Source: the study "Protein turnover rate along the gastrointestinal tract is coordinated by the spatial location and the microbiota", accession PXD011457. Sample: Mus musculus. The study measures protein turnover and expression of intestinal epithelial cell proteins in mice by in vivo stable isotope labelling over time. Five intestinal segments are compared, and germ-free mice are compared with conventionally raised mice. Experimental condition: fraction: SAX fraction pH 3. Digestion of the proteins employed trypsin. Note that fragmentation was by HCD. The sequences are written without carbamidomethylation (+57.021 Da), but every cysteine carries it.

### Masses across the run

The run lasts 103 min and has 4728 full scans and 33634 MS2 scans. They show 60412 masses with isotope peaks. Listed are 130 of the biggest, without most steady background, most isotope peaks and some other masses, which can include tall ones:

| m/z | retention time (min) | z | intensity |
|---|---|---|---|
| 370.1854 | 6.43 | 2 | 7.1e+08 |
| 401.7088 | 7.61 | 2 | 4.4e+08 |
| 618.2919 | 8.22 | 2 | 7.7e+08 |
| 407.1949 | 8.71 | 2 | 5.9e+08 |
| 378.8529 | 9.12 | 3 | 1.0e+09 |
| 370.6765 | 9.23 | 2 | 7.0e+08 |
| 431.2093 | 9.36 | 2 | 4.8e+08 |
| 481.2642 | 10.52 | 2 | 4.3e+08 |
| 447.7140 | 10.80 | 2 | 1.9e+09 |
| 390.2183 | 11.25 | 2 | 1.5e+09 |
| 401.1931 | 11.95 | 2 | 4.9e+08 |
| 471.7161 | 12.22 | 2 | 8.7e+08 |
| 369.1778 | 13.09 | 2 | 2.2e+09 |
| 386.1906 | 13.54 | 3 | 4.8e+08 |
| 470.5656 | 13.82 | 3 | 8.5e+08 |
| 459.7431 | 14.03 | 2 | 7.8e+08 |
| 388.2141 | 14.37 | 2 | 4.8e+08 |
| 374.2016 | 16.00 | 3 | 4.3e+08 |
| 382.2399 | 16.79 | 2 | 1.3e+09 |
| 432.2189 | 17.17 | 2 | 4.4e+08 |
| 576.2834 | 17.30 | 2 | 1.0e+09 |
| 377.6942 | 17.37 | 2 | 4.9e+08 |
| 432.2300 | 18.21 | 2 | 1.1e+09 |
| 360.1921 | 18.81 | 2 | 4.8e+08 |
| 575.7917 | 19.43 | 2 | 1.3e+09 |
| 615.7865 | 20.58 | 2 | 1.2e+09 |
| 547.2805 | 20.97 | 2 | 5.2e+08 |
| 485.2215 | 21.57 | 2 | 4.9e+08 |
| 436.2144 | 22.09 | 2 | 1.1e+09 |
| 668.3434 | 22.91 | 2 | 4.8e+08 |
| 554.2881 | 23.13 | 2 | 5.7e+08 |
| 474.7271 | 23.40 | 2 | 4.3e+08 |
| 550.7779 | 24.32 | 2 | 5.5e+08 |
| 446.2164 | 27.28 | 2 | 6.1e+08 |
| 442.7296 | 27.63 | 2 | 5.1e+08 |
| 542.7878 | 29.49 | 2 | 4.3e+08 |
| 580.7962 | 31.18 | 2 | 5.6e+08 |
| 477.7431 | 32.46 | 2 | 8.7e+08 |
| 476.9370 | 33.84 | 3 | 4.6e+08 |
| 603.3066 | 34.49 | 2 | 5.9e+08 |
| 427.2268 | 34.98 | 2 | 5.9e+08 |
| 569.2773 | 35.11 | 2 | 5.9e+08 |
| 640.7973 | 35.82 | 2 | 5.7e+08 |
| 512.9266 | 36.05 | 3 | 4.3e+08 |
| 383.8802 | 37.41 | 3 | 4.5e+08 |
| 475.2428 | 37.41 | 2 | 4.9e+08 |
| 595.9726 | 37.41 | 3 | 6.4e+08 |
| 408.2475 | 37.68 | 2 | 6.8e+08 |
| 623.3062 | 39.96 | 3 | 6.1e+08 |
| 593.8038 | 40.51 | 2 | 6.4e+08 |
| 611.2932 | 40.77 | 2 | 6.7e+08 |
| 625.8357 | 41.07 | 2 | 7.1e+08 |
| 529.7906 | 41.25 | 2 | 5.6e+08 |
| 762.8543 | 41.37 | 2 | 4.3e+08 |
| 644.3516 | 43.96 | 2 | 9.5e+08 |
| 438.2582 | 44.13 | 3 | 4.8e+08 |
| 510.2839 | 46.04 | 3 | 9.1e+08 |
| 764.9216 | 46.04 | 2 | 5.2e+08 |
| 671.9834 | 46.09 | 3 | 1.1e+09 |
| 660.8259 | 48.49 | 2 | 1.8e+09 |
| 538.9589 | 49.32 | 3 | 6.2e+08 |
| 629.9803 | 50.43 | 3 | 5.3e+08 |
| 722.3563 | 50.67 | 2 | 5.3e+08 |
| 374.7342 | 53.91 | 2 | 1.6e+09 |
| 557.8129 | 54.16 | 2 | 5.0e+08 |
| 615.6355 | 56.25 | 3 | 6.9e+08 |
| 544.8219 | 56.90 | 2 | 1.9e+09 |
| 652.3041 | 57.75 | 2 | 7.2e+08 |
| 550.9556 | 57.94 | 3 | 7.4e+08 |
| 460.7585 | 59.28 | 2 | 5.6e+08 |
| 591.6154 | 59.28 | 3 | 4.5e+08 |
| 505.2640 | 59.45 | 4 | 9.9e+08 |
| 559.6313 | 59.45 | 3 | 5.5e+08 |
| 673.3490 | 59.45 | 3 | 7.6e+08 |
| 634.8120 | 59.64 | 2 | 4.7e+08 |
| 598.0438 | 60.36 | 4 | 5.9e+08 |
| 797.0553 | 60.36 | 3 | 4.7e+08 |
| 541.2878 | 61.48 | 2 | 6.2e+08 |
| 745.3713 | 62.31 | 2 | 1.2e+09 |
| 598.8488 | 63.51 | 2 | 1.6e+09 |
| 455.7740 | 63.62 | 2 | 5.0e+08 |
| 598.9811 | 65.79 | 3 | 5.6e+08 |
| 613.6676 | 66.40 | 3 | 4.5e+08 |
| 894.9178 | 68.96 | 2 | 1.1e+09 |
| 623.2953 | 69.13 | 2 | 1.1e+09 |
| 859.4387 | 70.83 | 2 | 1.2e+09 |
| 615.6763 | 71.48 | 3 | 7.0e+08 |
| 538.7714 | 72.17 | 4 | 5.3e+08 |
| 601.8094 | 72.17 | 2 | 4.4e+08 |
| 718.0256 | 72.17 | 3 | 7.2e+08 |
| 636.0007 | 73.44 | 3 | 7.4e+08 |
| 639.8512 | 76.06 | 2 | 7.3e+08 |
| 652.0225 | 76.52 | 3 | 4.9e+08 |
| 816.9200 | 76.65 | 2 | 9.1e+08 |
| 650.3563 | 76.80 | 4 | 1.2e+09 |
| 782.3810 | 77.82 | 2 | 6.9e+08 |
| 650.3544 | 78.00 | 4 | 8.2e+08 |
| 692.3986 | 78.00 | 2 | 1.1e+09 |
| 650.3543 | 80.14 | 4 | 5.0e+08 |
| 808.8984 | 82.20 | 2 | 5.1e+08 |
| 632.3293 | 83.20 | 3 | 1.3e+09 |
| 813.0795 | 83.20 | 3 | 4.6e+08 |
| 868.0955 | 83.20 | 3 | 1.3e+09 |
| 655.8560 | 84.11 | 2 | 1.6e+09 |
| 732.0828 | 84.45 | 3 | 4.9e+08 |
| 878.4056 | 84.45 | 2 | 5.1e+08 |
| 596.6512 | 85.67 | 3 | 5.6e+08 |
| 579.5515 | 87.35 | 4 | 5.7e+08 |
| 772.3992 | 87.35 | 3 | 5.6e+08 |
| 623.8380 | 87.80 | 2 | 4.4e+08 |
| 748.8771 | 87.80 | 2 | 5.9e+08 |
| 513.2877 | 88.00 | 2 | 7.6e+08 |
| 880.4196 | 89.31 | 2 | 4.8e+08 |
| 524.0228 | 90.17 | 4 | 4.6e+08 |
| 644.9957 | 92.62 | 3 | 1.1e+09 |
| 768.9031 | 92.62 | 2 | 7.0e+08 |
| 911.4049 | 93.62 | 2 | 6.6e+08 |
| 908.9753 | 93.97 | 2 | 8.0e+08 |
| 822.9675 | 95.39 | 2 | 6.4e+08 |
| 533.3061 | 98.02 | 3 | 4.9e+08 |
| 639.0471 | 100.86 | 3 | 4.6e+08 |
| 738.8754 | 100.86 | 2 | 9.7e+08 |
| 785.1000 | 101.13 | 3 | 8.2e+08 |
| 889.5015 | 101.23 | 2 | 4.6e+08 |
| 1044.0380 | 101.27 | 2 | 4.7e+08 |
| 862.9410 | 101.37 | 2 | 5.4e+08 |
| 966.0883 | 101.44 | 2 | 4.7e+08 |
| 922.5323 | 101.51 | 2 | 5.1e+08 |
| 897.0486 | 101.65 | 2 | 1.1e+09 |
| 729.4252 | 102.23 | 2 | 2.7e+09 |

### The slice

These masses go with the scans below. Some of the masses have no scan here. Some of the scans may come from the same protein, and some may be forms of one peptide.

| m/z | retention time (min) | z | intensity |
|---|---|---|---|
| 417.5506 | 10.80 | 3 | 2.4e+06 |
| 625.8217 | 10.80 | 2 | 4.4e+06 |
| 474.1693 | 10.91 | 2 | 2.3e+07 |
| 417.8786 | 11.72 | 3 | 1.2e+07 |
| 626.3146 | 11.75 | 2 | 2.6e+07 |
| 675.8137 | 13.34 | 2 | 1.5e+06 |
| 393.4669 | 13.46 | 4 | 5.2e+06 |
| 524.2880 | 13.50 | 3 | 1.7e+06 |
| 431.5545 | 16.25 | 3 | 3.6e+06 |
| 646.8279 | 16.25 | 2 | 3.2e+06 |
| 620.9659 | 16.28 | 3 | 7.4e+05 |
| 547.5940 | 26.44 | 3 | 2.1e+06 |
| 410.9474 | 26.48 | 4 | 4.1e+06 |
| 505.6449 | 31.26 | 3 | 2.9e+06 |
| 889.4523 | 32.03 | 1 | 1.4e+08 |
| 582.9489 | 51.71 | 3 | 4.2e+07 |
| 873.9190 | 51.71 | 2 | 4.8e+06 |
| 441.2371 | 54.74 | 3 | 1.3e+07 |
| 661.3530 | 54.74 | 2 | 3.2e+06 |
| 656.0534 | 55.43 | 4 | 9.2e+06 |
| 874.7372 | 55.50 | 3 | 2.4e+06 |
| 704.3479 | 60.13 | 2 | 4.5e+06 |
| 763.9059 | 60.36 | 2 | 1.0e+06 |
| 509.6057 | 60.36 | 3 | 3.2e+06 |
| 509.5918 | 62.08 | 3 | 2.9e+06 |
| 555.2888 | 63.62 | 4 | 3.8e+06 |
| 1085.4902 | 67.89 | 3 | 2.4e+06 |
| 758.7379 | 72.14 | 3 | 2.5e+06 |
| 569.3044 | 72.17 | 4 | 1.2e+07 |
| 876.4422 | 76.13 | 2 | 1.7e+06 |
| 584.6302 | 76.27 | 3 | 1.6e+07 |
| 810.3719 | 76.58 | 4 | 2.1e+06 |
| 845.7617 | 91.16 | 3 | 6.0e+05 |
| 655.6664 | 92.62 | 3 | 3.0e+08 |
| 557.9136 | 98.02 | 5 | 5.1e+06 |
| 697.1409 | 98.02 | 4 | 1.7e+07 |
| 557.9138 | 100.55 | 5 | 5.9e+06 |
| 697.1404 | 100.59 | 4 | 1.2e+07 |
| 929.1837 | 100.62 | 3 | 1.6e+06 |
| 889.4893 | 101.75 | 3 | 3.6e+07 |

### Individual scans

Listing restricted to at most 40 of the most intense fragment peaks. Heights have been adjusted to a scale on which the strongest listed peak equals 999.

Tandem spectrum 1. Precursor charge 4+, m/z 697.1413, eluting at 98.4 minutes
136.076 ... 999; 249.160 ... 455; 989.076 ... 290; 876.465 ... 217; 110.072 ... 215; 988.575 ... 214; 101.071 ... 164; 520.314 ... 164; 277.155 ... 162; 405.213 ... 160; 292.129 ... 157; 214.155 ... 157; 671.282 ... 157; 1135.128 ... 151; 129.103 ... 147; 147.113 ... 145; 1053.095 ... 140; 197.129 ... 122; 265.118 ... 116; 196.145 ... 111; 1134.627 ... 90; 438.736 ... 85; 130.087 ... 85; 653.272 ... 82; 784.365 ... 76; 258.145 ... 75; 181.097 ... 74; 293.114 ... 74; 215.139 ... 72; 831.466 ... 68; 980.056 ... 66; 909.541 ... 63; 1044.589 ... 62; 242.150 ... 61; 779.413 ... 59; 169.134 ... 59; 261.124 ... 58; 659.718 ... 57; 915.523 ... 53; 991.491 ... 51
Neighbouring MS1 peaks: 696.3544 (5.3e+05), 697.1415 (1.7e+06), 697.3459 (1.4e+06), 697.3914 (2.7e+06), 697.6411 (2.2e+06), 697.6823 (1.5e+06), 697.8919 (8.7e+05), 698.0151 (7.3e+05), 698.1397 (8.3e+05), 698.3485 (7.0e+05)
First choice: IYQIYEGTAQIQRLIIAREHIEK (0.90)
Fragment annotation: y(1) (147.113) | y(15)^2 (909.541) | y(17)^2 (988.575) | y(18)^2 (1053.095) | y(19)^2 (1134.627) | b(2) (277.155) | b(3) (405.213) | y(1)-H2O (129.103) | y(1)-NH3 (130.087) | y(2)-H2O (258.145) | y(17)-NH3^2 (980.056) | y(18)-NH3^2 (1044.589) | a(2) (249.160) | int. QI-CO (214.155) | int. QI (242.150) | int. YE-CO (265.118) | int. YQ (292.129) | int. YE (293.114) | Imm-Q (101.071) | Imm-H (110.072) | Imm-Y (136.076) | y(17)^2 M+1 (989.076) | y(19)^2 M+1 (1135.128)
Looks chimeric with: HSVESMITTLDPGMAPYIK (3+), giving y(4) (520.314) | b(6) (671.282) | y(7) (779.413) | b(7) (784.365) | y(8) (876.465) | y(9) (991.491)

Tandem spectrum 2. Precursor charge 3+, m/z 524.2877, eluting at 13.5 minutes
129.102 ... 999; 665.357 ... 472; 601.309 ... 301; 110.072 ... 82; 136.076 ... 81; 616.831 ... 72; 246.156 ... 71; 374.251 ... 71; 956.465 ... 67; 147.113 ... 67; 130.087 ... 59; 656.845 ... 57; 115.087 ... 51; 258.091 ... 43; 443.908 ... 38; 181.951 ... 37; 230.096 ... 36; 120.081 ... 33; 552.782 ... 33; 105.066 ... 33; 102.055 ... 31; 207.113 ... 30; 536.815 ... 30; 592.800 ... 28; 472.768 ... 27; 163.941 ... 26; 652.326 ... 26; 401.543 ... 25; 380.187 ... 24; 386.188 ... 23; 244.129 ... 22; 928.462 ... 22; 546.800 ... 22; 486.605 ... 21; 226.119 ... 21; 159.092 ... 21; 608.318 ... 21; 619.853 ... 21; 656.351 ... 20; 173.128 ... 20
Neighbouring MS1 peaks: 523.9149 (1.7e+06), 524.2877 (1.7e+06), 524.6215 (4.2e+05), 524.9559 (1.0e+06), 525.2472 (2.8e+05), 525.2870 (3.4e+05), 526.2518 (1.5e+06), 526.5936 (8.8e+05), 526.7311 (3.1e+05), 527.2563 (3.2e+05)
First choice: [Acetyl]-AKPCGVRLSGEARK (0.90)
Fragment annotation: y(1) (147.113) | y(3) (374.251) | y(10)^2 (536.815) | y(11)^2 (616.831) | y(12)^2 (665.357) | y(12)^3 (443.908) | y(13)^3 (486.605) | y(1)-H2O (129.102) | y(1)-NH3 (130.087) | y(11)-NH3^2 (608.318) | y(12)-H2O^2 (656.351) | y(12)-NH3^2 (656.845) | int. KPC (386.188) | Imm-E (102.055)

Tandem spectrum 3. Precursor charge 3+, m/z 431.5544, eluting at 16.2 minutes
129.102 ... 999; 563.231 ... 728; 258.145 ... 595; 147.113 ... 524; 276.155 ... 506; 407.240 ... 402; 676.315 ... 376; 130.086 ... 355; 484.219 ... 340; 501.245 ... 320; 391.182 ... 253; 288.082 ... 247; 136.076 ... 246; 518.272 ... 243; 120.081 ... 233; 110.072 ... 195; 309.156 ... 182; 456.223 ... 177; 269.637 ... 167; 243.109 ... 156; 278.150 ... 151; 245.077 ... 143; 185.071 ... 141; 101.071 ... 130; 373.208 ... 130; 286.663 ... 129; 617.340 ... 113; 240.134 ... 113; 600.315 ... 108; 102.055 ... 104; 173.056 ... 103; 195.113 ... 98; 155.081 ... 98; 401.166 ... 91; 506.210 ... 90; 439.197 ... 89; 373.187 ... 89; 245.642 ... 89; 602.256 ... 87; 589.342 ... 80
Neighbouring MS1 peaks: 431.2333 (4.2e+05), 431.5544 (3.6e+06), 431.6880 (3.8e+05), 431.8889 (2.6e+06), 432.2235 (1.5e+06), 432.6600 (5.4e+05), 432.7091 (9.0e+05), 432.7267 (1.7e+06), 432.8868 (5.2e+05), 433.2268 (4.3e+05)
First choice: KFNQVLGDDEK (0.99)
Fragment annotation: y(1) (147.113) | y(2) (276.155) | y(3) (391.182) | y(4) (506.210) | y(5) (563.231) | y(6) (676.315) | b(4) (518.272) | b(5) (617.340) | y(1)-H2O (129.102) | y(1)-NH3 (130.086) | y(2)-H2O (258.145) | b(3)-NH3 (373.187) | b(4)-NH3 (501.245) | b(5)-NH3 (600.315) | a(5) (589.342) | int. GD (173.056) | int. NQ (243.109) | int. DE (245.077) | int. GDD (288.082) | int. LGDD (401.166) | Imm-Q (101.071) | Imm-E (102.055) | Imm-F (120.081)

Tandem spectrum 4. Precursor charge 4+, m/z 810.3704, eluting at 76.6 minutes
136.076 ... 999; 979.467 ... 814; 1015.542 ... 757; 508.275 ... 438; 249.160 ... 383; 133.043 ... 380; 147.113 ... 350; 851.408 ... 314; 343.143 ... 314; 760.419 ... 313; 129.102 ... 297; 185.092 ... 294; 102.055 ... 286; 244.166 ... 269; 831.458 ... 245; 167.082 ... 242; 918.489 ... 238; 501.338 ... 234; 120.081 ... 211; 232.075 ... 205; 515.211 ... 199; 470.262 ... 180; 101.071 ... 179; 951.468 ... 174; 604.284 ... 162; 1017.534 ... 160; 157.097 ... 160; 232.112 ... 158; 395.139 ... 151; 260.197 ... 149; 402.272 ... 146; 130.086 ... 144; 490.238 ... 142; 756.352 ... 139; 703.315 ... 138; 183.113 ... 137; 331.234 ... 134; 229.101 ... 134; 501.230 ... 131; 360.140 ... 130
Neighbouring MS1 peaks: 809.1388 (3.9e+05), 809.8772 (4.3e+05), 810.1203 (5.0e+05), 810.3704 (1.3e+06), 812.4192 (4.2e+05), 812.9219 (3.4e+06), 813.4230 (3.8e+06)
First choice: YLGRMTEQPMMCAYCVTEPSAGSDVAAIK with an M+2 precursor (0.90)
Fragment annotation: y(1) (147.113) | y(2) (260.197) | y(3) (331.234) | y(4) (402.272) | y(5) (501.338) | y(8) (760.419) | y(9) (831.458) | y(10) (918.489) | y(11) (1015.542) | y(11)^2 (508.275) | b(7) (851.408) | b(8) (979.467) | b(8)^2 (490.238) | b(10)^2 (604.284) | y(1)-H2O (129.102) | y(1)-NH3 (130.086) | a(2) (249.160) | a(8) (951.468) | int. PS-CO (157.097) | int. PS-H2O (167.082) | int. PS (185.092) | int. PM (229.101) | int. CA (232.075) | int. PMM (360.140) | int. CAY (395.139) | int. PSAGSD (515.211) | Imm-Q (101.071) | Imm-E (102.055) | Imm-C(cam) (133.043) | Imm-Y (136.076)

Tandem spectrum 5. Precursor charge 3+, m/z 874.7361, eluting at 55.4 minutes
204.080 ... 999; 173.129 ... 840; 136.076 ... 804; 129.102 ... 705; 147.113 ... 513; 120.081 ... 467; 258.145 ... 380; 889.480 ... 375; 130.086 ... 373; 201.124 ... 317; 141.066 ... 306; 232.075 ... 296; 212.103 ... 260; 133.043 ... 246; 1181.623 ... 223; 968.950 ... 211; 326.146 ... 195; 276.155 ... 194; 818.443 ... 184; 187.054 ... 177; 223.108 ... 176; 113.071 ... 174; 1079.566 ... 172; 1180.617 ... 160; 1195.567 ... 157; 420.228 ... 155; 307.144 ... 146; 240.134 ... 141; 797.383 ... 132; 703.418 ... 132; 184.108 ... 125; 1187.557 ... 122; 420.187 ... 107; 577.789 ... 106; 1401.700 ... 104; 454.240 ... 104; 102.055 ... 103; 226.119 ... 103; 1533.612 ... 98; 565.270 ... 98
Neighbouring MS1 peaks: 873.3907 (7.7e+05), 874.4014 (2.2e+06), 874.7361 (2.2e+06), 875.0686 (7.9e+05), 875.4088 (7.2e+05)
First choice: CAPNNKEEYN[Deamidated]GYTGAFRCLVEK with an M+1 precursor (0.65); alternatively CAPNNKEEYNGYTGAFRCLVEK with an M+2 precursor (0.15)
Fragment annotation (top candidate): y(1) (147.113) | y(2) (276.155) | y(9) (1079.566) | y(10) (1180.617) | y(16)^2 (968.950) | y(20)^2 (1195.567) | b(2) (232.075) | y(1)-H2O (129.102) | y(1)-NH3 (130.086) | y(2)-H2O (258.145) | a(1) (133.043) | a(2) (204.080) | int. PN-CO (184.108) | int. PN (212.103) | int. PNN (326.146) | int. PNNK (454.240) | Imm-E (102.055) | Imm-F (120.081) | Imm-Y (136.076) | y(10) M+1 (1181.623)

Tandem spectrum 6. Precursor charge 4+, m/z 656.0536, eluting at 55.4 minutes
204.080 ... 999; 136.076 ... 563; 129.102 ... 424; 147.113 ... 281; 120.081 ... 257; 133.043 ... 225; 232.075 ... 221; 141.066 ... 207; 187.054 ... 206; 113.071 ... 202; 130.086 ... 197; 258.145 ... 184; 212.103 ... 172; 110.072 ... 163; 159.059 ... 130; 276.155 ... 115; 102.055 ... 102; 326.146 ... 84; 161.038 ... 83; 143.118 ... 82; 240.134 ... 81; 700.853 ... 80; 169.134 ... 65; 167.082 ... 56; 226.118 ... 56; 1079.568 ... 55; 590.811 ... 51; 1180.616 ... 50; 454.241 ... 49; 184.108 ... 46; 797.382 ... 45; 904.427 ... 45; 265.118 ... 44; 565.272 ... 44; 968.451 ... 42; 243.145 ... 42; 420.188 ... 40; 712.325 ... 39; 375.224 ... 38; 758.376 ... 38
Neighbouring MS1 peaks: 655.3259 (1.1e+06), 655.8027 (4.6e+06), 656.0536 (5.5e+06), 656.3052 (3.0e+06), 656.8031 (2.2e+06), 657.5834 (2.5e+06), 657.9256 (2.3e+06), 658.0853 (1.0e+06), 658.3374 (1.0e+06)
First choice: CAPNNKEEYNGYTGAFRCLVEK with an M+1 precursor (0.80); alternatively CAPNNKEEYN[Deamidated]GYTGAFRCLVEK (0.05)
Fragment annotation (top candidate): y(1) (147.113) | y(2) (276.155) | y(3) (375.224) | y(9) (1079.568) | y(10) (1180.616) | y(10)^2 (590.811) | y(12)^2 (700.853) | y(16)^2 (968.451) | b(2) (232.075) | y(1)-H2O (129.102) | y(1)-NH3 (130.086) | y(2)-H2O (258.145) | a(1) (133.043) | a(2) (204.080) | int. PN-CO (184.108) | int. PN (212.103) | int. NK (243.145) | int. YT (265.118) | int. PNN (326.146) | int. PNNK (454.241) | int. PNNKEE (712.325) | Imm-E (102.055) | Imm-F (120.081) | Imm-Y (136.076)

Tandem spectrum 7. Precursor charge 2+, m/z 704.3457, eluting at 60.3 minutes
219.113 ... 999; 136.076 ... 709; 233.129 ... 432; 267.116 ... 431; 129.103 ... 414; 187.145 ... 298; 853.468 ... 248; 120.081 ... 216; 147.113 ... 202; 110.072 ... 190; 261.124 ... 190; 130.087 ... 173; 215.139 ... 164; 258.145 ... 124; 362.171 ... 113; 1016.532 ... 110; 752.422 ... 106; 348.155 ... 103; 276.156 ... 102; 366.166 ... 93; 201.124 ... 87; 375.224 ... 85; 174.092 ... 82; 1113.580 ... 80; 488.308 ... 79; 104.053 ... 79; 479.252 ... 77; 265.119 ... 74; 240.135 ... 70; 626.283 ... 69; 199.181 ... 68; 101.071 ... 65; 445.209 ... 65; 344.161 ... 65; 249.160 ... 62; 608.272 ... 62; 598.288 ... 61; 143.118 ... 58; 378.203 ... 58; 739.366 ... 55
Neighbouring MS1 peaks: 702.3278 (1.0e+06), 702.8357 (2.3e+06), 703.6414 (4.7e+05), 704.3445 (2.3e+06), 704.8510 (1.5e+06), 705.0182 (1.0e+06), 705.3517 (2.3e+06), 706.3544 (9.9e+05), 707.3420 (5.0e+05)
First choice: YMPYTTYLVEK (0.99)
Fragment annotation: y(1) (147.113) | y(2) (276.156) | y(3) (375.224) | y(4) (488.308) | y(6) (752.422) | y(7) (853.468) | y(8) (1016.532) | y(9) (1113.580) | y(1)-H2O (129.103) | y(1)-NH3 (130.087) | y(2)-H2O (258.145) | a(2) (267.116) | int. PYT-H2O (344.161) | int. YTT-H2O (348.155) | int. PYT (362.171) | int. YTT (366.166) | int. TYL (378.203) | int. TTYL (479.252) | int. PYTTY (626.283) | int. PYTTYL (739.366) | Imm-M (104.053) | Imm-Y (136.076)

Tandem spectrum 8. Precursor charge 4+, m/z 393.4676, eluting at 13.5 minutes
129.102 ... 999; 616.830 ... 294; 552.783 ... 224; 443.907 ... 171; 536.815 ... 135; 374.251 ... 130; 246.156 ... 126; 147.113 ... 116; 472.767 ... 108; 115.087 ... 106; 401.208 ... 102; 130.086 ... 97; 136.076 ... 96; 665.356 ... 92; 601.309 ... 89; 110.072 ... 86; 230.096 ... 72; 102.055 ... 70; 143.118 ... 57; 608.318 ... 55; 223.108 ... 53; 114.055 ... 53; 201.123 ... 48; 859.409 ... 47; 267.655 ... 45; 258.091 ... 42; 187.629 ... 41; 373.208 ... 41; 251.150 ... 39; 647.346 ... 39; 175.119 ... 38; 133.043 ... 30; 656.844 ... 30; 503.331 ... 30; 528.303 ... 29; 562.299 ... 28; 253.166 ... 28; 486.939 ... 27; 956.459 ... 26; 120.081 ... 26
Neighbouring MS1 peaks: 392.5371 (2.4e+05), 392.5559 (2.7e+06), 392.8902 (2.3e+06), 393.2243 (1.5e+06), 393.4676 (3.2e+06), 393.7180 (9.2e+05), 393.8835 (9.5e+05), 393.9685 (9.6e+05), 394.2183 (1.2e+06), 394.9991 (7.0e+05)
The same neutral mass as scan 2, at another charge and at about the same time. The peaks in common include that scan's y(1), y(3), y(10)^2, y(11)^2, y(12)^2 and y(12)^3.
First choice: [Acetyl]-AKPCGVRLSGEARK (0.99)
Fragment annotation: y(1) (147.113) | y(3) (374.251) | y(3)^2 (187.629) | y(6) (647.346) | y(10)^2 (536.815) | y(11)^2 (616.830) | y(12)^2 (665.356) | y(12)^3 (443.907) | b(1) (114.055) | y(1)-H2O (129.102) | y(1)-NH3 (130.086) | y(10)-NH3^2 (528.303) | y(11)-NH3^2 (608.318) | y(12)-NH3^2 (656.844) | Imm-E (102.055) | Imm-C(cam) (133.043)

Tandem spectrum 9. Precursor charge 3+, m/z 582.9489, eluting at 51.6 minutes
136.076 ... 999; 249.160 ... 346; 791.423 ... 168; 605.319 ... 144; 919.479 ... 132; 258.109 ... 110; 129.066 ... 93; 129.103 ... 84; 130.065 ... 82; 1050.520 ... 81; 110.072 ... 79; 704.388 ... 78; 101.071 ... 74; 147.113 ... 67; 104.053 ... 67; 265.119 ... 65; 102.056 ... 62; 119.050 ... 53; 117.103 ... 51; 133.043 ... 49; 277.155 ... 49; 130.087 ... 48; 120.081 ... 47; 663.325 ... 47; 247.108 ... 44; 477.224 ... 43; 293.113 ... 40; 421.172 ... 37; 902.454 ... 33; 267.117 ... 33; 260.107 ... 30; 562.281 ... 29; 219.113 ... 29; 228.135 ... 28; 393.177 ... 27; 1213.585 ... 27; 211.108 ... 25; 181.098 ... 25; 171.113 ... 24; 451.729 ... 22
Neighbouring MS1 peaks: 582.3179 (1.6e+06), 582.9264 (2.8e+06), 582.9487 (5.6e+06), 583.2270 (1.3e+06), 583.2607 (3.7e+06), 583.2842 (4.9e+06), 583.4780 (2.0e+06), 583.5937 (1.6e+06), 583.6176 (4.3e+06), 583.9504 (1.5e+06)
First choice: YLGAEYMQSVGNMRK (0.99)
Fragment annotation: y(1) (147.113) | y(5) (605.319) | y(6) (704.388) | y(7) (791.423) | y(8) (919.479) | y(9) (1050.520) | y(10) (1213.585) | b(2) (277.155) | y(1)-H2O (129.103) | y(1)-NH3 (130.087) | y(8)-NH3 (902.454) | y(8)-NH3^2 (451.729) | a(2) (249.160) | int. GA (129.066) | int. LG (171.113) | int. GAE (258.109) | int. MQ (260.107) | int. EY-CO (265.119) | int. EY (293.113) | int. GAEY (421.172) | Imm-Q (101.071) | Imm-E (102.056) | Imm-M (104.053) | Imm-Y (136.076)

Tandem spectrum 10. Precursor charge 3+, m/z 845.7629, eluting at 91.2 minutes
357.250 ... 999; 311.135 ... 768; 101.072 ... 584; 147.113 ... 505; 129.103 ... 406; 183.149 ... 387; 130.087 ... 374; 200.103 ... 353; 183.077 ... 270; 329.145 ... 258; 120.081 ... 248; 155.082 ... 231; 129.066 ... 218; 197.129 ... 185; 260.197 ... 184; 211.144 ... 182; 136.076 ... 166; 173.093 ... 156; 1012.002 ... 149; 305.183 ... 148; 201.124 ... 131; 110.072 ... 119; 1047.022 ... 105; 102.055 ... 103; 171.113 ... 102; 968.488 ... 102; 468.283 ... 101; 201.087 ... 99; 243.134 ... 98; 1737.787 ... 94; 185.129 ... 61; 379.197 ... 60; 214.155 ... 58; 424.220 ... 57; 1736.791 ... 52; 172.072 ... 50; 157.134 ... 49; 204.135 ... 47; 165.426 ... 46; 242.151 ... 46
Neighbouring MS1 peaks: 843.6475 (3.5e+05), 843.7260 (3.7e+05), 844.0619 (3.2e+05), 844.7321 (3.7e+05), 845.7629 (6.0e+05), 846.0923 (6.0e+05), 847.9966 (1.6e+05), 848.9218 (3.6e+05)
First choice: EAQLASSQEIVRSYEDELEPLK with an M+1 precursor (0.85)
Fragment annotation: y(1) (147.113) | y(2) (260.197) | y(3) (357.250) | y(18)^2 (1047.022) | b(2) (201.087) | b(3) (329.145) | y(1)-H2O (129.103) | y(1)-NH3 (130.087) | y(4)-H2O (468.283) | b(2)-H2O (183.077) | b(3)-H2O (311.135) | b(4)-H2O (424.220) | a(1) (102.055) | a(2) (173.093) | int. LA-CO (157.134) | int. PL-CO (183.149) | int. LA (185.129) | int. AQ (200.103) | int. PL (211.144) | int. QL-CO (214.155) | int. QL (242.151) | int. EI (243.134) | Imm-Q (101.072) | Imm-Y (136.076)

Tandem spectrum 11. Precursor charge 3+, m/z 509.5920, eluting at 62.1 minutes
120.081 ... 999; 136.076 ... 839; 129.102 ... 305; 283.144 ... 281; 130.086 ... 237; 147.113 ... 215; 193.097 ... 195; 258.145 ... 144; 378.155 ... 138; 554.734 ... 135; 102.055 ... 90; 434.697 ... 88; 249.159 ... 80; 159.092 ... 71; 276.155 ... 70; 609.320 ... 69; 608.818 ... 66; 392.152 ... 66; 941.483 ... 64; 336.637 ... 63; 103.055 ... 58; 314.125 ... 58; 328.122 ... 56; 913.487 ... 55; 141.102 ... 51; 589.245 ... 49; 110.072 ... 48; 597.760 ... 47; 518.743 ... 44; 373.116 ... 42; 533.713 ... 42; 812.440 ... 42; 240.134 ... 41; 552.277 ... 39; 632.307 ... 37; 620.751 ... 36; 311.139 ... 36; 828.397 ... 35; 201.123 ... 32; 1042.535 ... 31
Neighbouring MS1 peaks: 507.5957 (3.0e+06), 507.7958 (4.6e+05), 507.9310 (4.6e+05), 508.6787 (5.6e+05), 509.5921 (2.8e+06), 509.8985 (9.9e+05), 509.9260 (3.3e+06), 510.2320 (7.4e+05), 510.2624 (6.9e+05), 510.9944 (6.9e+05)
First choice: FYLWRLENEEK (0.90)
Fragment annotation: y(1) (147.113) | y(2) (276.155) | y(8)^2 (552.277) | y(9)^2 (608.818) | b(2) (311.139) | y(1)-H2O (129.102) | y(1)-NH3 (130.086) | y(2)-H2O (258.145) | a(2) (283.144) | Imm-E (102.055) | Imm-F (120.081) | Imm-Y (136.076) | Imm-W (159.092) | y(9)^2 M+1 (609.320)

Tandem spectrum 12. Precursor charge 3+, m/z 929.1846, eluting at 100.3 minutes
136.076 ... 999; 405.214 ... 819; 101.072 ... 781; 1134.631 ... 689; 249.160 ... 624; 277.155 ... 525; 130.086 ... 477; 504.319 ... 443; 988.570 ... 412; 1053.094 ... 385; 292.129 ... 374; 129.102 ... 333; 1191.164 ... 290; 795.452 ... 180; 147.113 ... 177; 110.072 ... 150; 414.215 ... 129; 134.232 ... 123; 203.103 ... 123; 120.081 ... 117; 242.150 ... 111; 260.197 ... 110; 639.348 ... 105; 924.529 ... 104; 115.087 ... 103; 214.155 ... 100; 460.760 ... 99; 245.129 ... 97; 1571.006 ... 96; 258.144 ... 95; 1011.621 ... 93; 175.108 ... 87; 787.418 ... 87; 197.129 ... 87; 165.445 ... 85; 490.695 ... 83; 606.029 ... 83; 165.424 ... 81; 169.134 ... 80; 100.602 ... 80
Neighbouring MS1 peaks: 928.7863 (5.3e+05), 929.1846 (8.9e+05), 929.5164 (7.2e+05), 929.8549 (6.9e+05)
The same neutral mass as scan 1, in a different charge state, but 2 min later. Shared peaks include scan 1's b(2), b(3), y(1), y(17)^2, y(18)^2 and y(19)^2.
First choice: IYQIYEGTAQIQRLIIAREHIEK (0.90)
Fragment annotation: y(1) (147.113) | y(17)^2 (988.570) | y(18)^2 (1053.094) | y(19)^2 (1134.631) | y(20)^2 (1191.164) | b(2) (277.155) | b(3) (405.214) | y(1)-H2O (129.102) | y(1)-NH3 (130.086) | y(2)-H2O (258.144) | a(2) (249.160) | int. QI-CO (214.155) | int. QI (242.150) | int. YQ (292.129) | Imm-Q (101.072) | Imm-H (110.072) | Imm-Y (136.076)

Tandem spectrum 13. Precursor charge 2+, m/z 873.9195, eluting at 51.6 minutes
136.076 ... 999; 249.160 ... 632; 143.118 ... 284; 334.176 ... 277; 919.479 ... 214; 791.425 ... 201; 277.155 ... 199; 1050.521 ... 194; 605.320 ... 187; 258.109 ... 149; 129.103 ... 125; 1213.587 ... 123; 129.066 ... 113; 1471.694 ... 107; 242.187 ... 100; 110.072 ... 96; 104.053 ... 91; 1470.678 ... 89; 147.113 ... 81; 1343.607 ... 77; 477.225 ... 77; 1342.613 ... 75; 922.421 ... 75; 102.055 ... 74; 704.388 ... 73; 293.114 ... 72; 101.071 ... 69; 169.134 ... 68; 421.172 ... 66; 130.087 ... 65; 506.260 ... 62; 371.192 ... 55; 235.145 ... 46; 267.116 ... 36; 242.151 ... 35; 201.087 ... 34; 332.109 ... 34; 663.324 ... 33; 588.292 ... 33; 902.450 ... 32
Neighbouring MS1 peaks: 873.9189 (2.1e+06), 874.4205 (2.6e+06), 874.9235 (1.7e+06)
The same neutral mass as scan 9, at another charge and at about the same time. Shared peaks include scan 9's b(2), y(1), y(5), y(6), y(7), y(8), y(9) and y(10).
First choice: YLGAEYMQSVGNMRK (0.99)
Fragment annotation: y(1) (147.113) | y(5) (605.320) | y(6) (704.388) | y(7) (791.425) | y(8) (919.479) | y(9) (1050.521) | y(10) (1213.587) | y(13) (1470.678) | b(2) (277.155) | b(3) (334.176) | y(1)-H2O (129.103) | y(1)-NH3 (130.087) | y(5)-NH3 (588.292) | y(8)-NH3 (902.450) | a(2) (249.160) | int. GA (129.066) | int. AE (201.087) | int. LGA (242.151) | int. GAE (258.109) | int. EY (293.114) | int. LGAE (371.192) | int. GAEY (421.172) | Imm-Q (101.071) | Imm-E (102.055) | Imm-M (104.053) | Imm-Y (136.076) | y(13) M+1 (1471.694)

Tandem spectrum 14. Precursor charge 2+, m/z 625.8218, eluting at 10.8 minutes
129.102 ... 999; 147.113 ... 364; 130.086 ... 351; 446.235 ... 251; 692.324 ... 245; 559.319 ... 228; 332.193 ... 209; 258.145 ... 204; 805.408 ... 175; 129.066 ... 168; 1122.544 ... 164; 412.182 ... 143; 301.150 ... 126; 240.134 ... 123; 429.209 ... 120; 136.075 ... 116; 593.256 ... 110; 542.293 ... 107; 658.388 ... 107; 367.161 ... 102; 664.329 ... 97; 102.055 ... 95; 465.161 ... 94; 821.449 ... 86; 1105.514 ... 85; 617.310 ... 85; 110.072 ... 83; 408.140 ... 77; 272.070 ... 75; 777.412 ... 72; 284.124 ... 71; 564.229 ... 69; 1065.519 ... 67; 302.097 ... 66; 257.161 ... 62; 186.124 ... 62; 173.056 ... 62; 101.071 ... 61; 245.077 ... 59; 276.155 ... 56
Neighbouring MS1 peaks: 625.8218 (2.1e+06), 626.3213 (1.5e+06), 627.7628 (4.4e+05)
First choice: KGDEYVINGQK (0.99)
Fragment annotation: y(1) (147.113) | y(3) (332.193) | y(4) (446.235) | y(5) (559.319) | y(6) (658.388) | y(7) (821.449) | y(9) (1065.519) | y(10) (1122.544) | b(2) (186.124) | b(3) (301.150) | b(5) (593.256) | b(6) (692.324) | b(7) (805.408) | y(1)-H2O (129.102) | y(1)-NH3 (130.086) | y(2)-H2O (257.161) | y(2)-NH3 (258.145) | y(4)-NH3 (429.209) | y(5)-NH3 (542.293) | y(10)-NH3 (1105.514) | b(3)-NH3 (284.124) | b(4)-H2O (412.182) | a(6) (664.329) | a(7) (777.412) | parent-NH3^2 (617.310) | int. GD (173.056) | int. DE (245.077) | int. GDE (302.097) | int. DEY (408.140) | int. GDEY (465.161) | Imm-Q (101.071) | Imm-E (102.055) | Imm-Y (136.075)

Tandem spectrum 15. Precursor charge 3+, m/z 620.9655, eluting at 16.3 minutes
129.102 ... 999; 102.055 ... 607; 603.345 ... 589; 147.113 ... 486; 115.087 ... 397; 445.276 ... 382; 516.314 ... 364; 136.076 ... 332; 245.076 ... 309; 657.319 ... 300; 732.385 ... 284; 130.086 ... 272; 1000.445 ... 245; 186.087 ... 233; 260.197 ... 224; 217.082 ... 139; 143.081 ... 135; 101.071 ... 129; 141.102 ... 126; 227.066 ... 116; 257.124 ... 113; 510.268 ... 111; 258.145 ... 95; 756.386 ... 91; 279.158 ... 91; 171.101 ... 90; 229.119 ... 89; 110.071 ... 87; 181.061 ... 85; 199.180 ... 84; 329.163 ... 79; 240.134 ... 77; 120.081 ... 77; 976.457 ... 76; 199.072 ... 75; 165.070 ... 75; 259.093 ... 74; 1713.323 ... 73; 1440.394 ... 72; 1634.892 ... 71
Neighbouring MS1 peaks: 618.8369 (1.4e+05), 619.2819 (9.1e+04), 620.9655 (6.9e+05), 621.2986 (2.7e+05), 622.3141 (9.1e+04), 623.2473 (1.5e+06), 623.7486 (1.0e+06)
First choice: AAEKQEVEDEESAGQLK (0.99)
Fragment annotation: y(1) (147.113) | y(2) (260.197) | y(4) (445.276) | y(5) (516.314) | y(6) (603.345) | y(7) (732.385) | y(9) (976.457) | b(2) (143.081) | b(6) (657.319) | b(6)^2 (329.163) | b(7) (756.386) | y(1)-H2O (129.102) | y(1)-NH3 (130.086) | b(5)-H2O (510.268) | a(2) (115.087) | int. GQ (186.087) | int. ES-H2O (199.072) | int. ES (217.082) | int. ED-H2O (227.066) | int. EV (229.119) | int. EK-H2O (240.134) | int. ED (245.076) | int. AGQ (257.124) | int. EK (258.145) | int. EE (259.093) | Imm-Q (101.071) | Imm-E (102.055)

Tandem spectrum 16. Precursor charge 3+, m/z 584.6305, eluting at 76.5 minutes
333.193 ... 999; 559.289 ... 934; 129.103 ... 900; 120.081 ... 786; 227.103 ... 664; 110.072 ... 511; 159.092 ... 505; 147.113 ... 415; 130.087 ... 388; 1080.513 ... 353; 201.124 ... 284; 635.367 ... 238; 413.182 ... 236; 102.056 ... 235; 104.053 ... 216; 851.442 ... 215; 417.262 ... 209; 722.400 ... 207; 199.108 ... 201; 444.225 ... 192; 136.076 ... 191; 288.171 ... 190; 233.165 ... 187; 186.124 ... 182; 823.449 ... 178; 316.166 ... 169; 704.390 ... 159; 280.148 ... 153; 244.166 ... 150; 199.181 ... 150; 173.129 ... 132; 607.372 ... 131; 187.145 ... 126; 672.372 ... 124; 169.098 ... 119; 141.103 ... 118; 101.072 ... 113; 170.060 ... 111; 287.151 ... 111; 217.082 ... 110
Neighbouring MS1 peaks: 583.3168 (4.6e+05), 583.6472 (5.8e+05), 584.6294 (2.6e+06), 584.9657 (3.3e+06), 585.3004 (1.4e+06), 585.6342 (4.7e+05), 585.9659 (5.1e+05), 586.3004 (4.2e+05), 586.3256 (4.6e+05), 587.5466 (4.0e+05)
First choice: LFRFASENDLPEWK (0.99)
Fragment annotation: y(1) (147.113) | y(2) (333.193) | y(4) (559.289) | y(4)^2 (280.148) | y(5) (672.372) | b(3) (417.262) | b(5) (635.367) | b(6) (722.400) | b(7) (851.442) | b(9) (1080.513) | y(1)-H2O (129.103) | y(1)-NH3 (130.087) | y(2)-NH3 (316.166) | y(3)-H2O (444.225) | b(6)-H2O (704.390) | a(2) (233.165) | a(5) (607.372) | a(7) (823.449) | int. PE-CO (199.108) | int. SE (217.082) | int. PE (227.103) | int. PEW (413.182) | Imm-E (102.056) | Imm-F (120.081) | Imm-W (159.092)

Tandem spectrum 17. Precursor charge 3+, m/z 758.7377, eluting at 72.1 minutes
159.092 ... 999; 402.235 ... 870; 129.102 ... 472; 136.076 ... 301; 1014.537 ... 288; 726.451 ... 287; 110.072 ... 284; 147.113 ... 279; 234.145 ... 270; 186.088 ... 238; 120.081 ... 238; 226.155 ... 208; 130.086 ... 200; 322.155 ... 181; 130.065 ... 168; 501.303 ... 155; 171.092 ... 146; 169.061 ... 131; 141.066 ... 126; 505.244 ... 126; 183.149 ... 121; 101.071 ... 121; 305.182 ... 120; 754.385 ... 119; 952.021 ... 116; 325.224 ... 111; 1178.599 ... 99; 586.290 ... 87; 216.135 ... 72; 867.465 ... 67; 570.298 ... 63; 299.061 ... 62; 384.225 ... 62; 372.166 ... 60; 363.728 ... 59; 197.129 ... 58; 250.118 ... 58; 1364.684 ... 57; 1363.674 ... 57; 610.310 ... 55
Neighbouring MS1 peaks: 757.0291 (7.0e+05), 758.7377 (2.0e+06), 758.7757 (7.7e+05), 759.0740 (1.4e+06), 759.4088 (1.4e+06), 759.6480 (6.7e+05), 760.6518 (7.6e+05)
First choice: ANWYFLLARSNPDPKVPASK (0.90)
Fragment annotation: y(1) (147.113) | y(2) (234.145) | y(3) (305.182) | y(4) (402.235) | y(5) (501.303) | y(7) (726.451) | y(7)^2 (363.728) | y(17)^2 (952.021) | b(2) (186.088) | b(3) (372.166) | y(1)-H2O (129.102) | y(1)-NH3 (130.086) | y(2)-H2O (216.135) | y(4)-H2O (384.225) | b(2)-NH3 (169.061) | int. VP (197.129) | int. PK (226.155) | int. PKV (325.224) | Imm-F (120.081) | Imm-Y (136.076) | Imm-W (159.092)

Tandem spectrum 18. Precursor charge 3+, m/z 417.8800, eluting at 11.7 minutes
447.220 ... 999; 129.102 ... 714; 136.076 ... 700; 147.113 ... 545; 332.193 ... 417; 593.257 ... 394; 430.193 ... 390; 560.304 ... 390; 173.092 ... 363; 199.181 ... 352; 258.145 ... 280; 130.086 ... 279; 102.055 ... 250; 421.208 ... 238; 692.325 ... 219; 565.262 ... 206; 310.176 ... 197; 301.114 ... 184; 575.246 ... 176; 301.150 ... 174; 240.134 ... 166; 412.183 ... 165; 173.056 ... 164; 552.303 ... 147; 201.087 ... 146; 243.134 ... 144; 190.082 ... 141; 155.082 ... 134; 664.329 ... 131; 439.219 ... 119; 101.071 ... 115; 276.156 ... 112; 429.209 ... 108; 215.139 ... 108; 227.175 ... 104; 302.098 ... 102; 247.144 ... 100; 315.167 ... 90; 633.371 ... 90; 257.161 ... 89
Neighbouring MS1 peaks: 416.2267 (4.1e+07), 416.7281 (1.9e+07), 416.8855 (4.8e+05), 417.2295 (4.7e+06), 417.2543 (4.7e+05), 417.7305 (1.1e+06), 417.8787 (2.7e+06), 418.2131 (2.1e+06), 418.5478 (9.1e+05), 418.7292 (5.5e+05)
Against scan 14, the neutral mass is about 0.99 Da heavier. The peaks in common include that scan's b(3), b(5), b(6), y(1) and y(3). Shifted by that mass: that scan's y(4) to 447.220, y(5) to 560.304.
First choice: KGDEYVIN[Deamidated]GQK (0.99)
Fragment annotation: y(1) (147.113) | y(3) (332.193) | y(4) (447.220) | y(5) (560.304) | b(3) (301.150) | b(4) (430.193) | b(5) (593.257) | b(6) (692.325) | y(1)-H2O (129.102) | y(1)-NH3 (130.086) | y(2)-H2O (257.161) | y(2)-NH3 (258.145) | y(3)-NH3 (315.167) | y(4)-H2O (429.209) | b(4)-H2O (412.183) | b(5)-H2O (575.246) | a(5) (565.262) | a(6) (664.329) | int. GD (173.056) | int. N[Deamidated]GQ (301.114) | int. GDE (302.098) | Imm-Q (101.071) | Imm-E (102.055) | Imm-Y (136.076)

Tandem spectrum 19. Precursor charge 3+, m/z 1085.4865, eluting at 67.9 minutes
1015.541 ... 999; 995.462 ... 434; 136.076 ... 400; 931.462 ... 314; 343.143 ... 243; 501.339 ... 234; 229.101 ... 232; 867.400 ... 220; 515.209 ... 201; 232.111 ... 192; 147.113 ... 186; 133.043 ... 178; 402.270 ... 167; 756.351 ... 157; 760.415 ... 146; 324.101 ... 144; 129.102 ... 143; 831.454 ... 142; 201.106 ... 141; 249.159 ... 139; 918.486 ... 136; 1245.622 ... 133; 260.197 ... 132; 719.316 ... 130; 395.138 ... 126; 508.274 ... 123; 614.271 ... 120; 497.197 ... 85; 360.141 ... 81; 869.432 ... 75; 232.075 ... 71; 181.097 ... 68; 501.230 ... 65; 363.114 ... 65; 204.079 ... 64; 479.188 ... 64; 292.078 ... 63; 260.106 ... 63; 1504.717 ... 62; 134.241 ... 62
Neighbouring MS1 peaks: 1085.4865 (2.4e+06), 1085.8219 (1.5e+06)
First choice: YLGRM[Oxidation]TEQPMMCAYCVTEPSAGSDVAAIK with an M+2 precursor (0.90)
Fragment annotation: y(1) (147.113) | y(2) (260.197) | y(4) (402.270) | y(5) (501.339) | y(8) (760.415) | y(9) (831.454) | y(10) (918.486) | y(11) (1015.541) | y(11)^2 (508.274) | y(13) (1245.622) | y(15) (1504.717) | b(7) (867.400) | b(8) (995.462) | y(1)-H2O (129.102) | b(8)-CH4SO (931.462) | a(2) (249.159) | int. PM-CO (201.106) | int. CA-CO (204.079) | int. PM (229.101) | int. CA (232.075) | int. CV-CO (232.111) | int. CV (260.106) | int. MC (292.078) | int. YC (324.101) | int. PMM (360.141) | int. MCA (363.114) | int. CAY (395.138) | int. PSAGSD (515.209) | Imm-C(cam) (133.043) | Imm-Y (136.076)

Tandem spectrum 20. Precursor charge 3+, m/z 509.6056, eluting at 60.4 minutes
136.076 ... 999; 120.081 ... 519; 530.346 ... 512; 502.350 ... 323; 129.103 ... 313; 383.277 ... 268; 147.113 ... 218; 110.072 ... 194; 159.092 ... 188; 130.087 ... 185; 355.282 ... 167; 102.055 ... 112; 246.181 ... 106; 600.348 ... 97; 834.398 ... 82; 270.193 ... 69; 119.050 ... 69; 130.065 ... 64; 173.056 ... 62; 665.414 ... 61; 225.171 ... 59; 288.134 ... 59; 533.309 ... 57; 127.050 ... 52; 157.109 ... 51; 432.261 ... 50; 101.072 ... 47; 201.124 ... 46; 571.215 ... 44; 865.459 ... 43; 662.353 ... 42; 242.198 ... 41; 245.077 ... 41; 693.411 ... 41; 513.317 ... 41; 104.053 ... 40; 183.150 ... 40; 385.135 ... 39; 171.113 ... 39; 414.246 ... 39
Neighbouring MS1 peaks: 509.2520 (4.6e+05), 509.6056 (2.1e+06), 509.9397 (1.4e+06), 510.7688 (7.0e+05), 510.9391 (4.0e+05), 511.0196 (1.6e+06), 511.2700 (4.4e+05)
First choice: RIIFYGDETWVK (0.99)
Fragment annotation: y(1) (147.113) | y(2) (246.181) | y(3) (432.261) | y(4) (533.309) | y(5) (662.353) | y(7) (834.398) | b(2) (270.193) | b(3) (383.277) | b(4) (530.346) | b(5) (693.411) | b(7) (865.459) | y(1)-H2O (129.103) | y(1)-NH3 (130.087) | b(4)-NH3 (513.317) | a(2) (242.198) | a(3) (355.282) | a(4) (502.350) | a(5) (665.414) | int. GD (173.056) | int. DE (245.077) | int. TW (288.134) | Imm-E (102.055) | Imm-F (120.081) | Imm-Y (136.076) | Imm-W (159.092)

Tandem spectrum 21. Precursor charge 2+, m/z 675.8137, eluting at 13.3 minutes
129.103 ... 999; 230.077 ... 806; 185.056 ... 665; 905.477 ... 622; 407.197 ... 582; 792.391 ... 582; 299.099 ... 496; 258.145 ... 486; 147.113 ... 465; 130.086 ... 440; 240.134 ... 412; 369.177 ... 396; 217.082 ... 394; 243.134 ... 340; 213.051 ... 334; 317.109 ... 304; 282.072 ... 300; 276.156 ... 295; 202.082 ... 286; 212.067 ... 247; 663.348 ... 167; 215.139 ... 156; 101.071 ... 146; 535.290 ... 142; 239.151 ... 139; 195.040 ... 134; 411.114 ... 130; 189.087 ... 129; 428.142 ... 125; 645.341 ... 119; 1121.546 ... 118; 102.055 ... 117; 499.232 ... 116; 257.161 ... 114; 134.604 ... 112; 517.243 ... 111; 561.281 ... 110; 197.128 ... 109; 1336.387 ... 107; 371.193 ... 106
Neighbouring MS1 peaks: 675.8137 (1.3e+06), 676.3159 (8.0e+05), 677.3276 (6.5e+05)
First choice: DNSELEQKMEK (0.99)
Fragment annotation: y(1) (147.113) | y(2) (276.156) | y(3) (407.197) | y(4) (535.290) | y(5) (663.348) | y(6) (792.391) | y(7) (905.477) | y(9) (1121.546) | y(9)^2 (561.281) | b(2) (230.077) | b(3) (317.109) | y(1)-H2O (129.103) | y(1)-NH3 (130.086) | y(2)-H2O (258.145) | y(5)-H2O (645.341) | b(2)-H2O (212.067) | b(2)-NH3 (213.051) | b(3)-H2O (299.099) | b(4)-H2O (428.142) | a(2) (202.082) | int. SE-CO (189.087) | int. EL-CO (215.139) | int. SE (217.082) | int. EL (243.134) | int. QK (257.161) | int. LEQ (371.193) | int. EQKM (517.243) | Imm-Q (101.071) | Imm-E (102.055)

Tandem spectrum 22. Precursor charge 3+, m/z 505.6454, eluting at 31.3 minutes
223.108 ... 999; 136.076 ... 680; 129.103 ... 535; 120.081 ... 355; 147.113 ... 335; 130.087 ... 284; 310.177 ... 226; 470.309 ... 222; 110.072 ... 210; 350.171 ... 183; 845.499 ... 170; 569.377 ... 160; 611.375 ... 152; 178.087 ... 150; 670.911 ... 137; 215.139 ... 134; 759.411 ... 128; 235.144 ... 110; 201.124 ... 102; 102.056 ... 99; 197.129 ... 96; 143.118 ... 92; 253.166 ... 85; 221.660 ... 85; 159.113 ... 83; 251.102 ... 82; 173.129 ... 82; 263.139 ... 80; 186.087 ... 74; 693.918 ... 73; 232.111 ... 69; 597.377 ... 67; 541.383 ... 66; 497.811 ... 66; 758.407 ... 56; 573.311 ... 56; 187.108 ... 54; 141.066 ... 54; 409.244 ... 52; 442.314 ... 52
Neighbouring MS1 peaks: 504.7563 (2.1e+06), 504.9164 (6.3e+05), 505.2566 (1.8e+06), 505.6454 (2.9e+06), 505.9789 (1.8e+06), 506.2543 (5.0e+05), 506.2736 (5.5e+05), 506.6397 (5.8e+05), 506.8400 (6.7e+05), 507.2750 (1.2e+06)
First choice: LRTVVTPARVQFK (0.99)
Fragment annotation: y(1) (147.113) | y(7) (845.499) | b(4) (470.309) | b(5) (569.377) | b(9)^2 (497.811) | b(11)^2 (611.375) | y(1)-H2O (129.103) | y(1)-NH3 (130.087) | b(2)-NH3 (253.166) | a(4) (442.314) | a(5) (541.383) | Imm-F (120.081)

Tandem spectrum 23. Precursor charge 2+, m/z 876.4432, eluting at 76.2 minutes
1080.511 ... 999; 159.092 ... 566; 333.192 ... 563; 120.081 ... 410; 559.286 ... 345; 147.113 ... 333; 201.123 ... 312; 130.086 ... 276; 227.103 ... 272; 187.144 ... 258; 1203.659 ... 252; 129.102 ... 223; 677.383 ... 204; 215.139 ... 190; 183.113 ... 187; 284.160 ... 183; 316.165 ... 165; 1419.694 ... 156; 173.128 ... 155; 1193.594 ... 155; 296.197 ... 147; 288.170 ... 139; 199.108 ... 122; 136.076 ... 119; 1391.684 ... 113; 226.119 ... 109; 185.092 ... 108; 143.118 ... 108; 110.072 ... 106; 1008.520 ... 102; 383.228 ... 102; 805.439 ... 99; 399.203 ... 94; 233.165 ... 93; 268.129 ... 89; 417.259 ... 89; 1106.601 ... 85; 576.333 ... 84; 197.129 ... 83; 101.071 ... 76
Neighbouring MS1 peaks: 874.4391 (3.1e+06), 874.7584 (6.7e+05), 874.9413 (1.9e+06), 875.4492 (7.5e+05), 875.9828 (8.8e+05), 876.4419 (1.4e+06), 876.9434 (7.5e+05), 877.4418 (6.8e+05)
The same neutral mass as scan 16, in a different charge state and at about the same time. Recurring here: scan 16's b(3), b(9), y(1), y(2) and y(4).
First choice: LFRFASENDLPEWK (0.90)
Fragment annotation: y(1) (147.113) | y(2) (333.192) | y(4) (559.286) | b(3) (417.259) | b(9) (1080.511) | b(10) (1193.594) | b(12) (1419.694) | y(1)-H2O (129.102) | y(1)-NH3 (130.086) | y(2)-NH3 (316.165) | a(2) (233.165) | int. PE-CO (199.108) | int. PE (227.103) | Imm-F (120.081) | Imm-W (159.092)

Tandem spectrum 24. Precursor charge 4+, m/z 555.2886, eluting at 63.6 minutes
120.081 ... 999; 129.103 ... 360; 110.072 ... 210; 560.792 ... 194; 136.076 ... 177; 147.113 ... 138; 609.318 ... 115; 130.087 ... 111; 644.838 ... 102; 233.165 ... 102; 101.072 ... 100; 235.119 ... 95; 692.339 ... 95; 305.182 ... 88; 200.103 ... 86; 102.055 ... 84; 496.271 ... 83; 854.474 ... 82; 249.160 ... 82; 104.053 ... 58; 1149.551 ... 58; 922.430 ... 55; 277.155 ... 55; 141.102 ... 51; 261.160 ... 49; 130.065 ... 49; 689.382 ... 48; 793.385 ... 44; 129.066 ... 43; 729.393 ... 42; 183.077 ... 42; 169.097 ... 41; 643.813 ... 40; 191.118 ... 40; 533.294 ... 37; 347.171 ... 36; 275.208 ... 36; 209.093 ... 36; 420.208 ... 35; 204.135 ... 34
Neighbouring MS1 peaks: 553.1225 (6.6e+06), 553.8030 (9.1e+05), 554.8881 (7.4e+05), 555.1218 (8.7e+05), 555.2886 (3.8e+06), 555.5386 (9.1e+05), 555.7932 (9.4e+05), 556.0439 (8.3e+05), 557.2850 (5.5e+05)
First choice: IFAQYLVPHNLETEERMK (0.90)
Fragment annotation: y(1) (147.113) | y(5) (692.339) | y(6) (793.385) | y(7) (922.430) | y(9) (1149.551) | y(10)^2 (643.813) | b(2) (261.160) | y(1)-H2O (129.103) | y(1)-NH3 (130.087) | a(2) (233.165) | int. AQ (200.103) | int. PH (235.119) | int. YL-CO (249.160) | int. YL (277.155) | int. FAQ (347.171) | Imm-Q (101.072) | Imm-E (102.055) | Imm-M (104.053) | Imm-H (110.072) | Imm-F (120.081) | Imm-Y (136.076)
Looks chimeric with: RLEAELAAHEPAIQGVLDTGK (4+), giving y(2) (204.135) | y(3) (305.182) | y(4) (420.208) | y(5) (533.294) | y(7) (689.382) | b(8) (854.474)

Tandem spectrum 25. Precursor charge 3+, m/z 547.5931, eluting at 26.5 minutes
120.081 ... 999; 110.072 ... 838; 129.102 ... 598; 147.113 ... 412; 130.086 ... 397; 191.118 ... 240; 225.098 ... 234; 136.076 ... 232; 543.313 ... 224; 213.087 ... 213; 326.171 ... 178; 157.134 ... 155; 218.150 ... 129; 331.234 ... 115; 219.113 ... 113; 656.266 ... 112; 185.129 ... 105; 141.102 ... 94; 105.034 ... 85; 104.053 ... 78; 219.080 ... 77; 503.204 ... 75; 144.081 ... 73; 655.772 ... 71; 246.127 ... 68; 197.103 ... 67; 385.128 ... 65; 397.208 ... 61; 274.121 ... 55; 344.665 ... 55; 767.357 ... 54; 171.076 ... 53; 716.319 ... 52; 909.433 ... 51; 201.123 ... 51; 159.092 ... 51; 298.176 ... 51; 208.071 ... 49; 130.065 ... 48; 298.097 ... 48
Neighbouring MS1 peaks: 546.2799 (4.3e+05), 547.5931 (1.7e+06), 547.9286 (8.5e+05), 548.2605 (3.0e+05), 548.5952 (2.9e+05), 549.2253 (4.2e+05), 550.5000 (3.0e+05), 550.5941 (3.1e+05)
First choice: FASHCLMNHPDLAK (0.90)
Fragment annotation: y(1) (147.113) | y(2) (218.150) | y(3) (331.234) | y(5) (543.313) | b(2) (219.113) | b(6) (716.319) | b(11)^2 (655.772) | y(1)-H2O (129.102) | y(1)-NH3 (130.086) | y(2)-NH3 (201.123) | a(2) (191.118) | int. LA-CO (157.134) | int. LA (185.129) | int. SH-CO (197.103) | int. PD (213.087) | int. SH (225.098) | int. CL-CO (246.127) | int. CL (274.121) | int. HC (298.097) | int. PDL (326.171) | int. SHC (385.128) | int. PDLA (397.208) | Imm-M (104.053) | Imm-H (110.072) | Imm-F (120.081)

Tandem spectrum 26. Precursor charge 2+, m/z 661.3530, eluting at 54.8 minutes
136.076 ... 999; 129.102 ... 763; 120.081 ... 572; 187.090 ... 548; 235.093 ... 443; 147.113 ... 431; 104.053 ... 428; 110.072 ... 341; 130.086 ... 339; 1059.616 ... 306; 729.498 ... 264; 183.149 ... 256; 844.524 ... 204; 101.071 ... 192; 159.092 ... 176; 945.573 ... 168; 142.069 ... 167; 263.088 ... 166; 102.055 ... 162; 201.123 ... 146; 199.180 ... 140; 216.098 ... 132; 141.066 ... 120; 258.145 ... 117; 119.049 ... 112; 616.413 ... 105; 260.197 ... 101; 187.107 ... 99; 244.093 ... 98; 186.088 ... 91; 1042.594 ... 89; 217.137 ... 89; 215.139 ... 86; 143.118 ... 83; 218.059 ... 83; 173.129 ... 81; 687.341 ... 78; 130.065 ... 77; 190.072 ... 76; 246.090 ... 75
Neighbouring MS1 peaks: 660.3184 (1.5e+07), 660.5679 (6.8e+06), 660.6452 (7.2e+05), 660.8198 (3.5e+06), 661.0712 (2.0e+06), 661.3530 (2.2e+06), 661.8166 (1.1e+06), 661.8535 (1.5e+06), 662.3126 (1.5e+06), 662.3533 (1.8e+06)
First choice: MMNTDLSRILK (0.99)
Fragment annotation: y(1) (147.113) | y(2) (260.197) | y(5) (616.413) | y(6) (729.498) | y(7) (844.524) | y(8) (945.573) | y(9) (1059.616) | b(2) (263.088) | y(1)-H2O (129.102) | y(1)-NH3 (130.086) | y(9)-NH3 (1042.594) | a(2) (235.093) | Imm-M (104.053)

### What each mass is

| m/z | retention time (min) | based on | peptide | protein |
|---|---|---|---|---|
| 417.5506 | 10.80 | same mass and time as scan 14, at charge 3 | KGDEYVINGQK | Acadm |
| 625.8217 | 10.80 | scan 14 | KGDEYVINGQK | Acadm |
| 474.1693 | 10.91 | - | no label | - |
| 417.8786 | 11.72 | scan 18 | KGDEYVIN[Deamidated]GQK | Acadm |
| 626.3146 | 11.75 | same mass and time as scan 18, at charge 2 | KGDEYVIN[Deamidated]GQK | Acadm |
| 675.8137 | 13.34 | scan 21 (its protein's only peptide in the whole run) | DNSELEQKMEK | Rad50 (rests on one peptide) |
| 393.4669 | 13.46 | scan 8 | [Acetyl]-AKPCGVRLSGEARK | Psme2 |
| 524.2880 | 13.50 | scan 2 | [Acetyl]-AKPCGVRLSGEARK | Psme2 |
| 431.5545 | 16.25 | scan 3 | KFNQVLGDDEK | Pds5a |
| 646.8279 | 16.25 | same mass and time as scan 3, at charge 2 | KFNQVLGDDEK | Pds5a |
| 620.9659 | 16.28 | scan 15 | AAEKQEVEDEESAGQLK | Syne2 |
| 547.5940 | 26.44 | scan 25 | FASHCLMNHPDLAK | Pds5a (or a close relative) |
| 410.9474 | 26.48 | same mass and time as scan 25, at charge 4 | FASHCLMNHPDLAK | Pds5a (or a close relative) |
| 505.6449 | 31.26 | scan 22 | LRTVVTPARVQFK | Lypla2 |
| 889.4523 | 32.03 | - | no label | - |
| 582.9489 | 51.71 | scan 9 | YLGAEYMQSVGNMRK | Tf |
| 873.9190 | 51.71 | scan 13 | YLGAEYMQSVGNMRK | Tf |
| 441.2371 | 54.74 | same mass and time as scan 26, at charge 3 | MMNTDLSRILK | Rpl4 |
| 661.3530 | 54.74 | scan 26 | MMNTDLSRILK | Rpl4 |
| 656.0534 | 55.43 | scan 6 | CAPNNKEEYNGYTGAFRCLVEK with an M+1 precursor (uncertain) | Tf |
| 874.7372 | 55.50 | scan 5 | CAPNNKEEYN[Deamidated]GYTGAFRCLVEK with an M+1 precursor (uncertain) | Tf, if the peptide is right |
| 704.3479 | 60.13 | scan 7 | YMPYTTYLVEK | Pigg |
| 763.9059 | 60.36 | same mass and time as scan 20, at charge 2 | RIIFYGDETWVK | Pigg |
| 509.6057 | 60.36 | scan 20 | RIIFYGDETWVK | Pigg |
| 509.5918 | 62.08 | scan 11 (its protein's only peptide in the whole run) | FYLWRLENEEK | Trim38 (rests on one peptide) |
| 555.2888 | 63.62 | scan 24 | IFAQYLVPHNLETEERMK | Pds5a |
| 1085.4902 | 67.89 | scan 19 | YLGRM[Oxidation]TEQPMMCAYCVTEPSAGSDVAAIK with an M+2 precursor | Acadm |
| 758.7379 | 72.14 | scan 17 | ANWYFLLARSNPDPKVPASK | Acadm |
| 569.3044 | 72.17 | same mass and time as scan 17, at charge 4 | ANWYFLLARSNPDPKVPASK | Acadm |
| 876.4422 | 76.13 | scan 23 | LFRFASENDLPEWK | Ranbp1 |
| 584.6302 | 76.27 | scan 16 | LFRFASENDLPEWK | Ranbp1 |
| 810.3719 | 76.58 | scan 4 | YLGRMTEQPMMCAYCVTEPSAGSDVAAIK with an M+2 precursor | Acadm |
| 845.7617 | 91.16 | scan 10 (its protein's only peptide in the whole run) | EAQLASSQEIVRSYEDELEPLK with an M+1 precursor | Rad50 (rests on one peptide) |
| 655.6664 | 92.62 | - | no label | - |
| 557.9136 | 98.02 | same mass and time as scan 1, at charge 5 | IYQIYEGTAQIQRLIIAREHIEK | Acadm |
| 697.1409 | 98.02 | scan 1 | IYQIYEGTAQIQRLIIAREHIEK | Acadm |
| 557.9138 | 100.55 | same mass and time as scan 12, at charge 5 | IYQIYEGTAQIQRLIIAREHIEK | Acadm |
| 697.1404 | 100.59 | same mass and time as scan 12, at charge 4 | IYQIYEGTAQIQRLIIAREHIEK | Acadm |
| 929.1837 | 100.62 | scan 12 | IYQIYEGTAQIQRLIIAREHIEK | Acadm |
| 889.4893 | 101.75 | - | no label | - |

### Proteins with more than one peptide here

- Scans 1, 4, 12, 14, 17, 18 and 19: 4 peptides of Medium-chain specific acyl-CoA dehydrogenase, mitochondrial (Acadm, P45952). These scans cover residues 145-173, 179-189, 198-217 and 396-418 of its 421 residues.
- Scans 3, 24 and 25: 3 peptides of Sister chromatid cohesion protein PDS5 homolog A (Pds5a, Q6A026). These scans cover residues 345-358, 467-484 and 557-567 of its 1332 residues. 1 of the peptides could also come from a close relative.
- Scans 6, 9 and 13: 2 peptides of Serotransferrin (Tf, Q921I1). These scans cover residues 526-547 and 668-682 of its 697 residues. Scan 5 may belong here too.
- Scans 7 and 20: 2 peptides of Phosphatidylinositol glycan anchor biosynthesis, class G (Pigg, D3Z3Y1). These scans cover residues 89-99 and 157-168 of its 983 residues.
- Scans 10 and 21: 2 peptides of DNA repair protein RAD50 (Rad50, P70388). These scans cover residues 231-252 and 285-295 of its 1312 residues.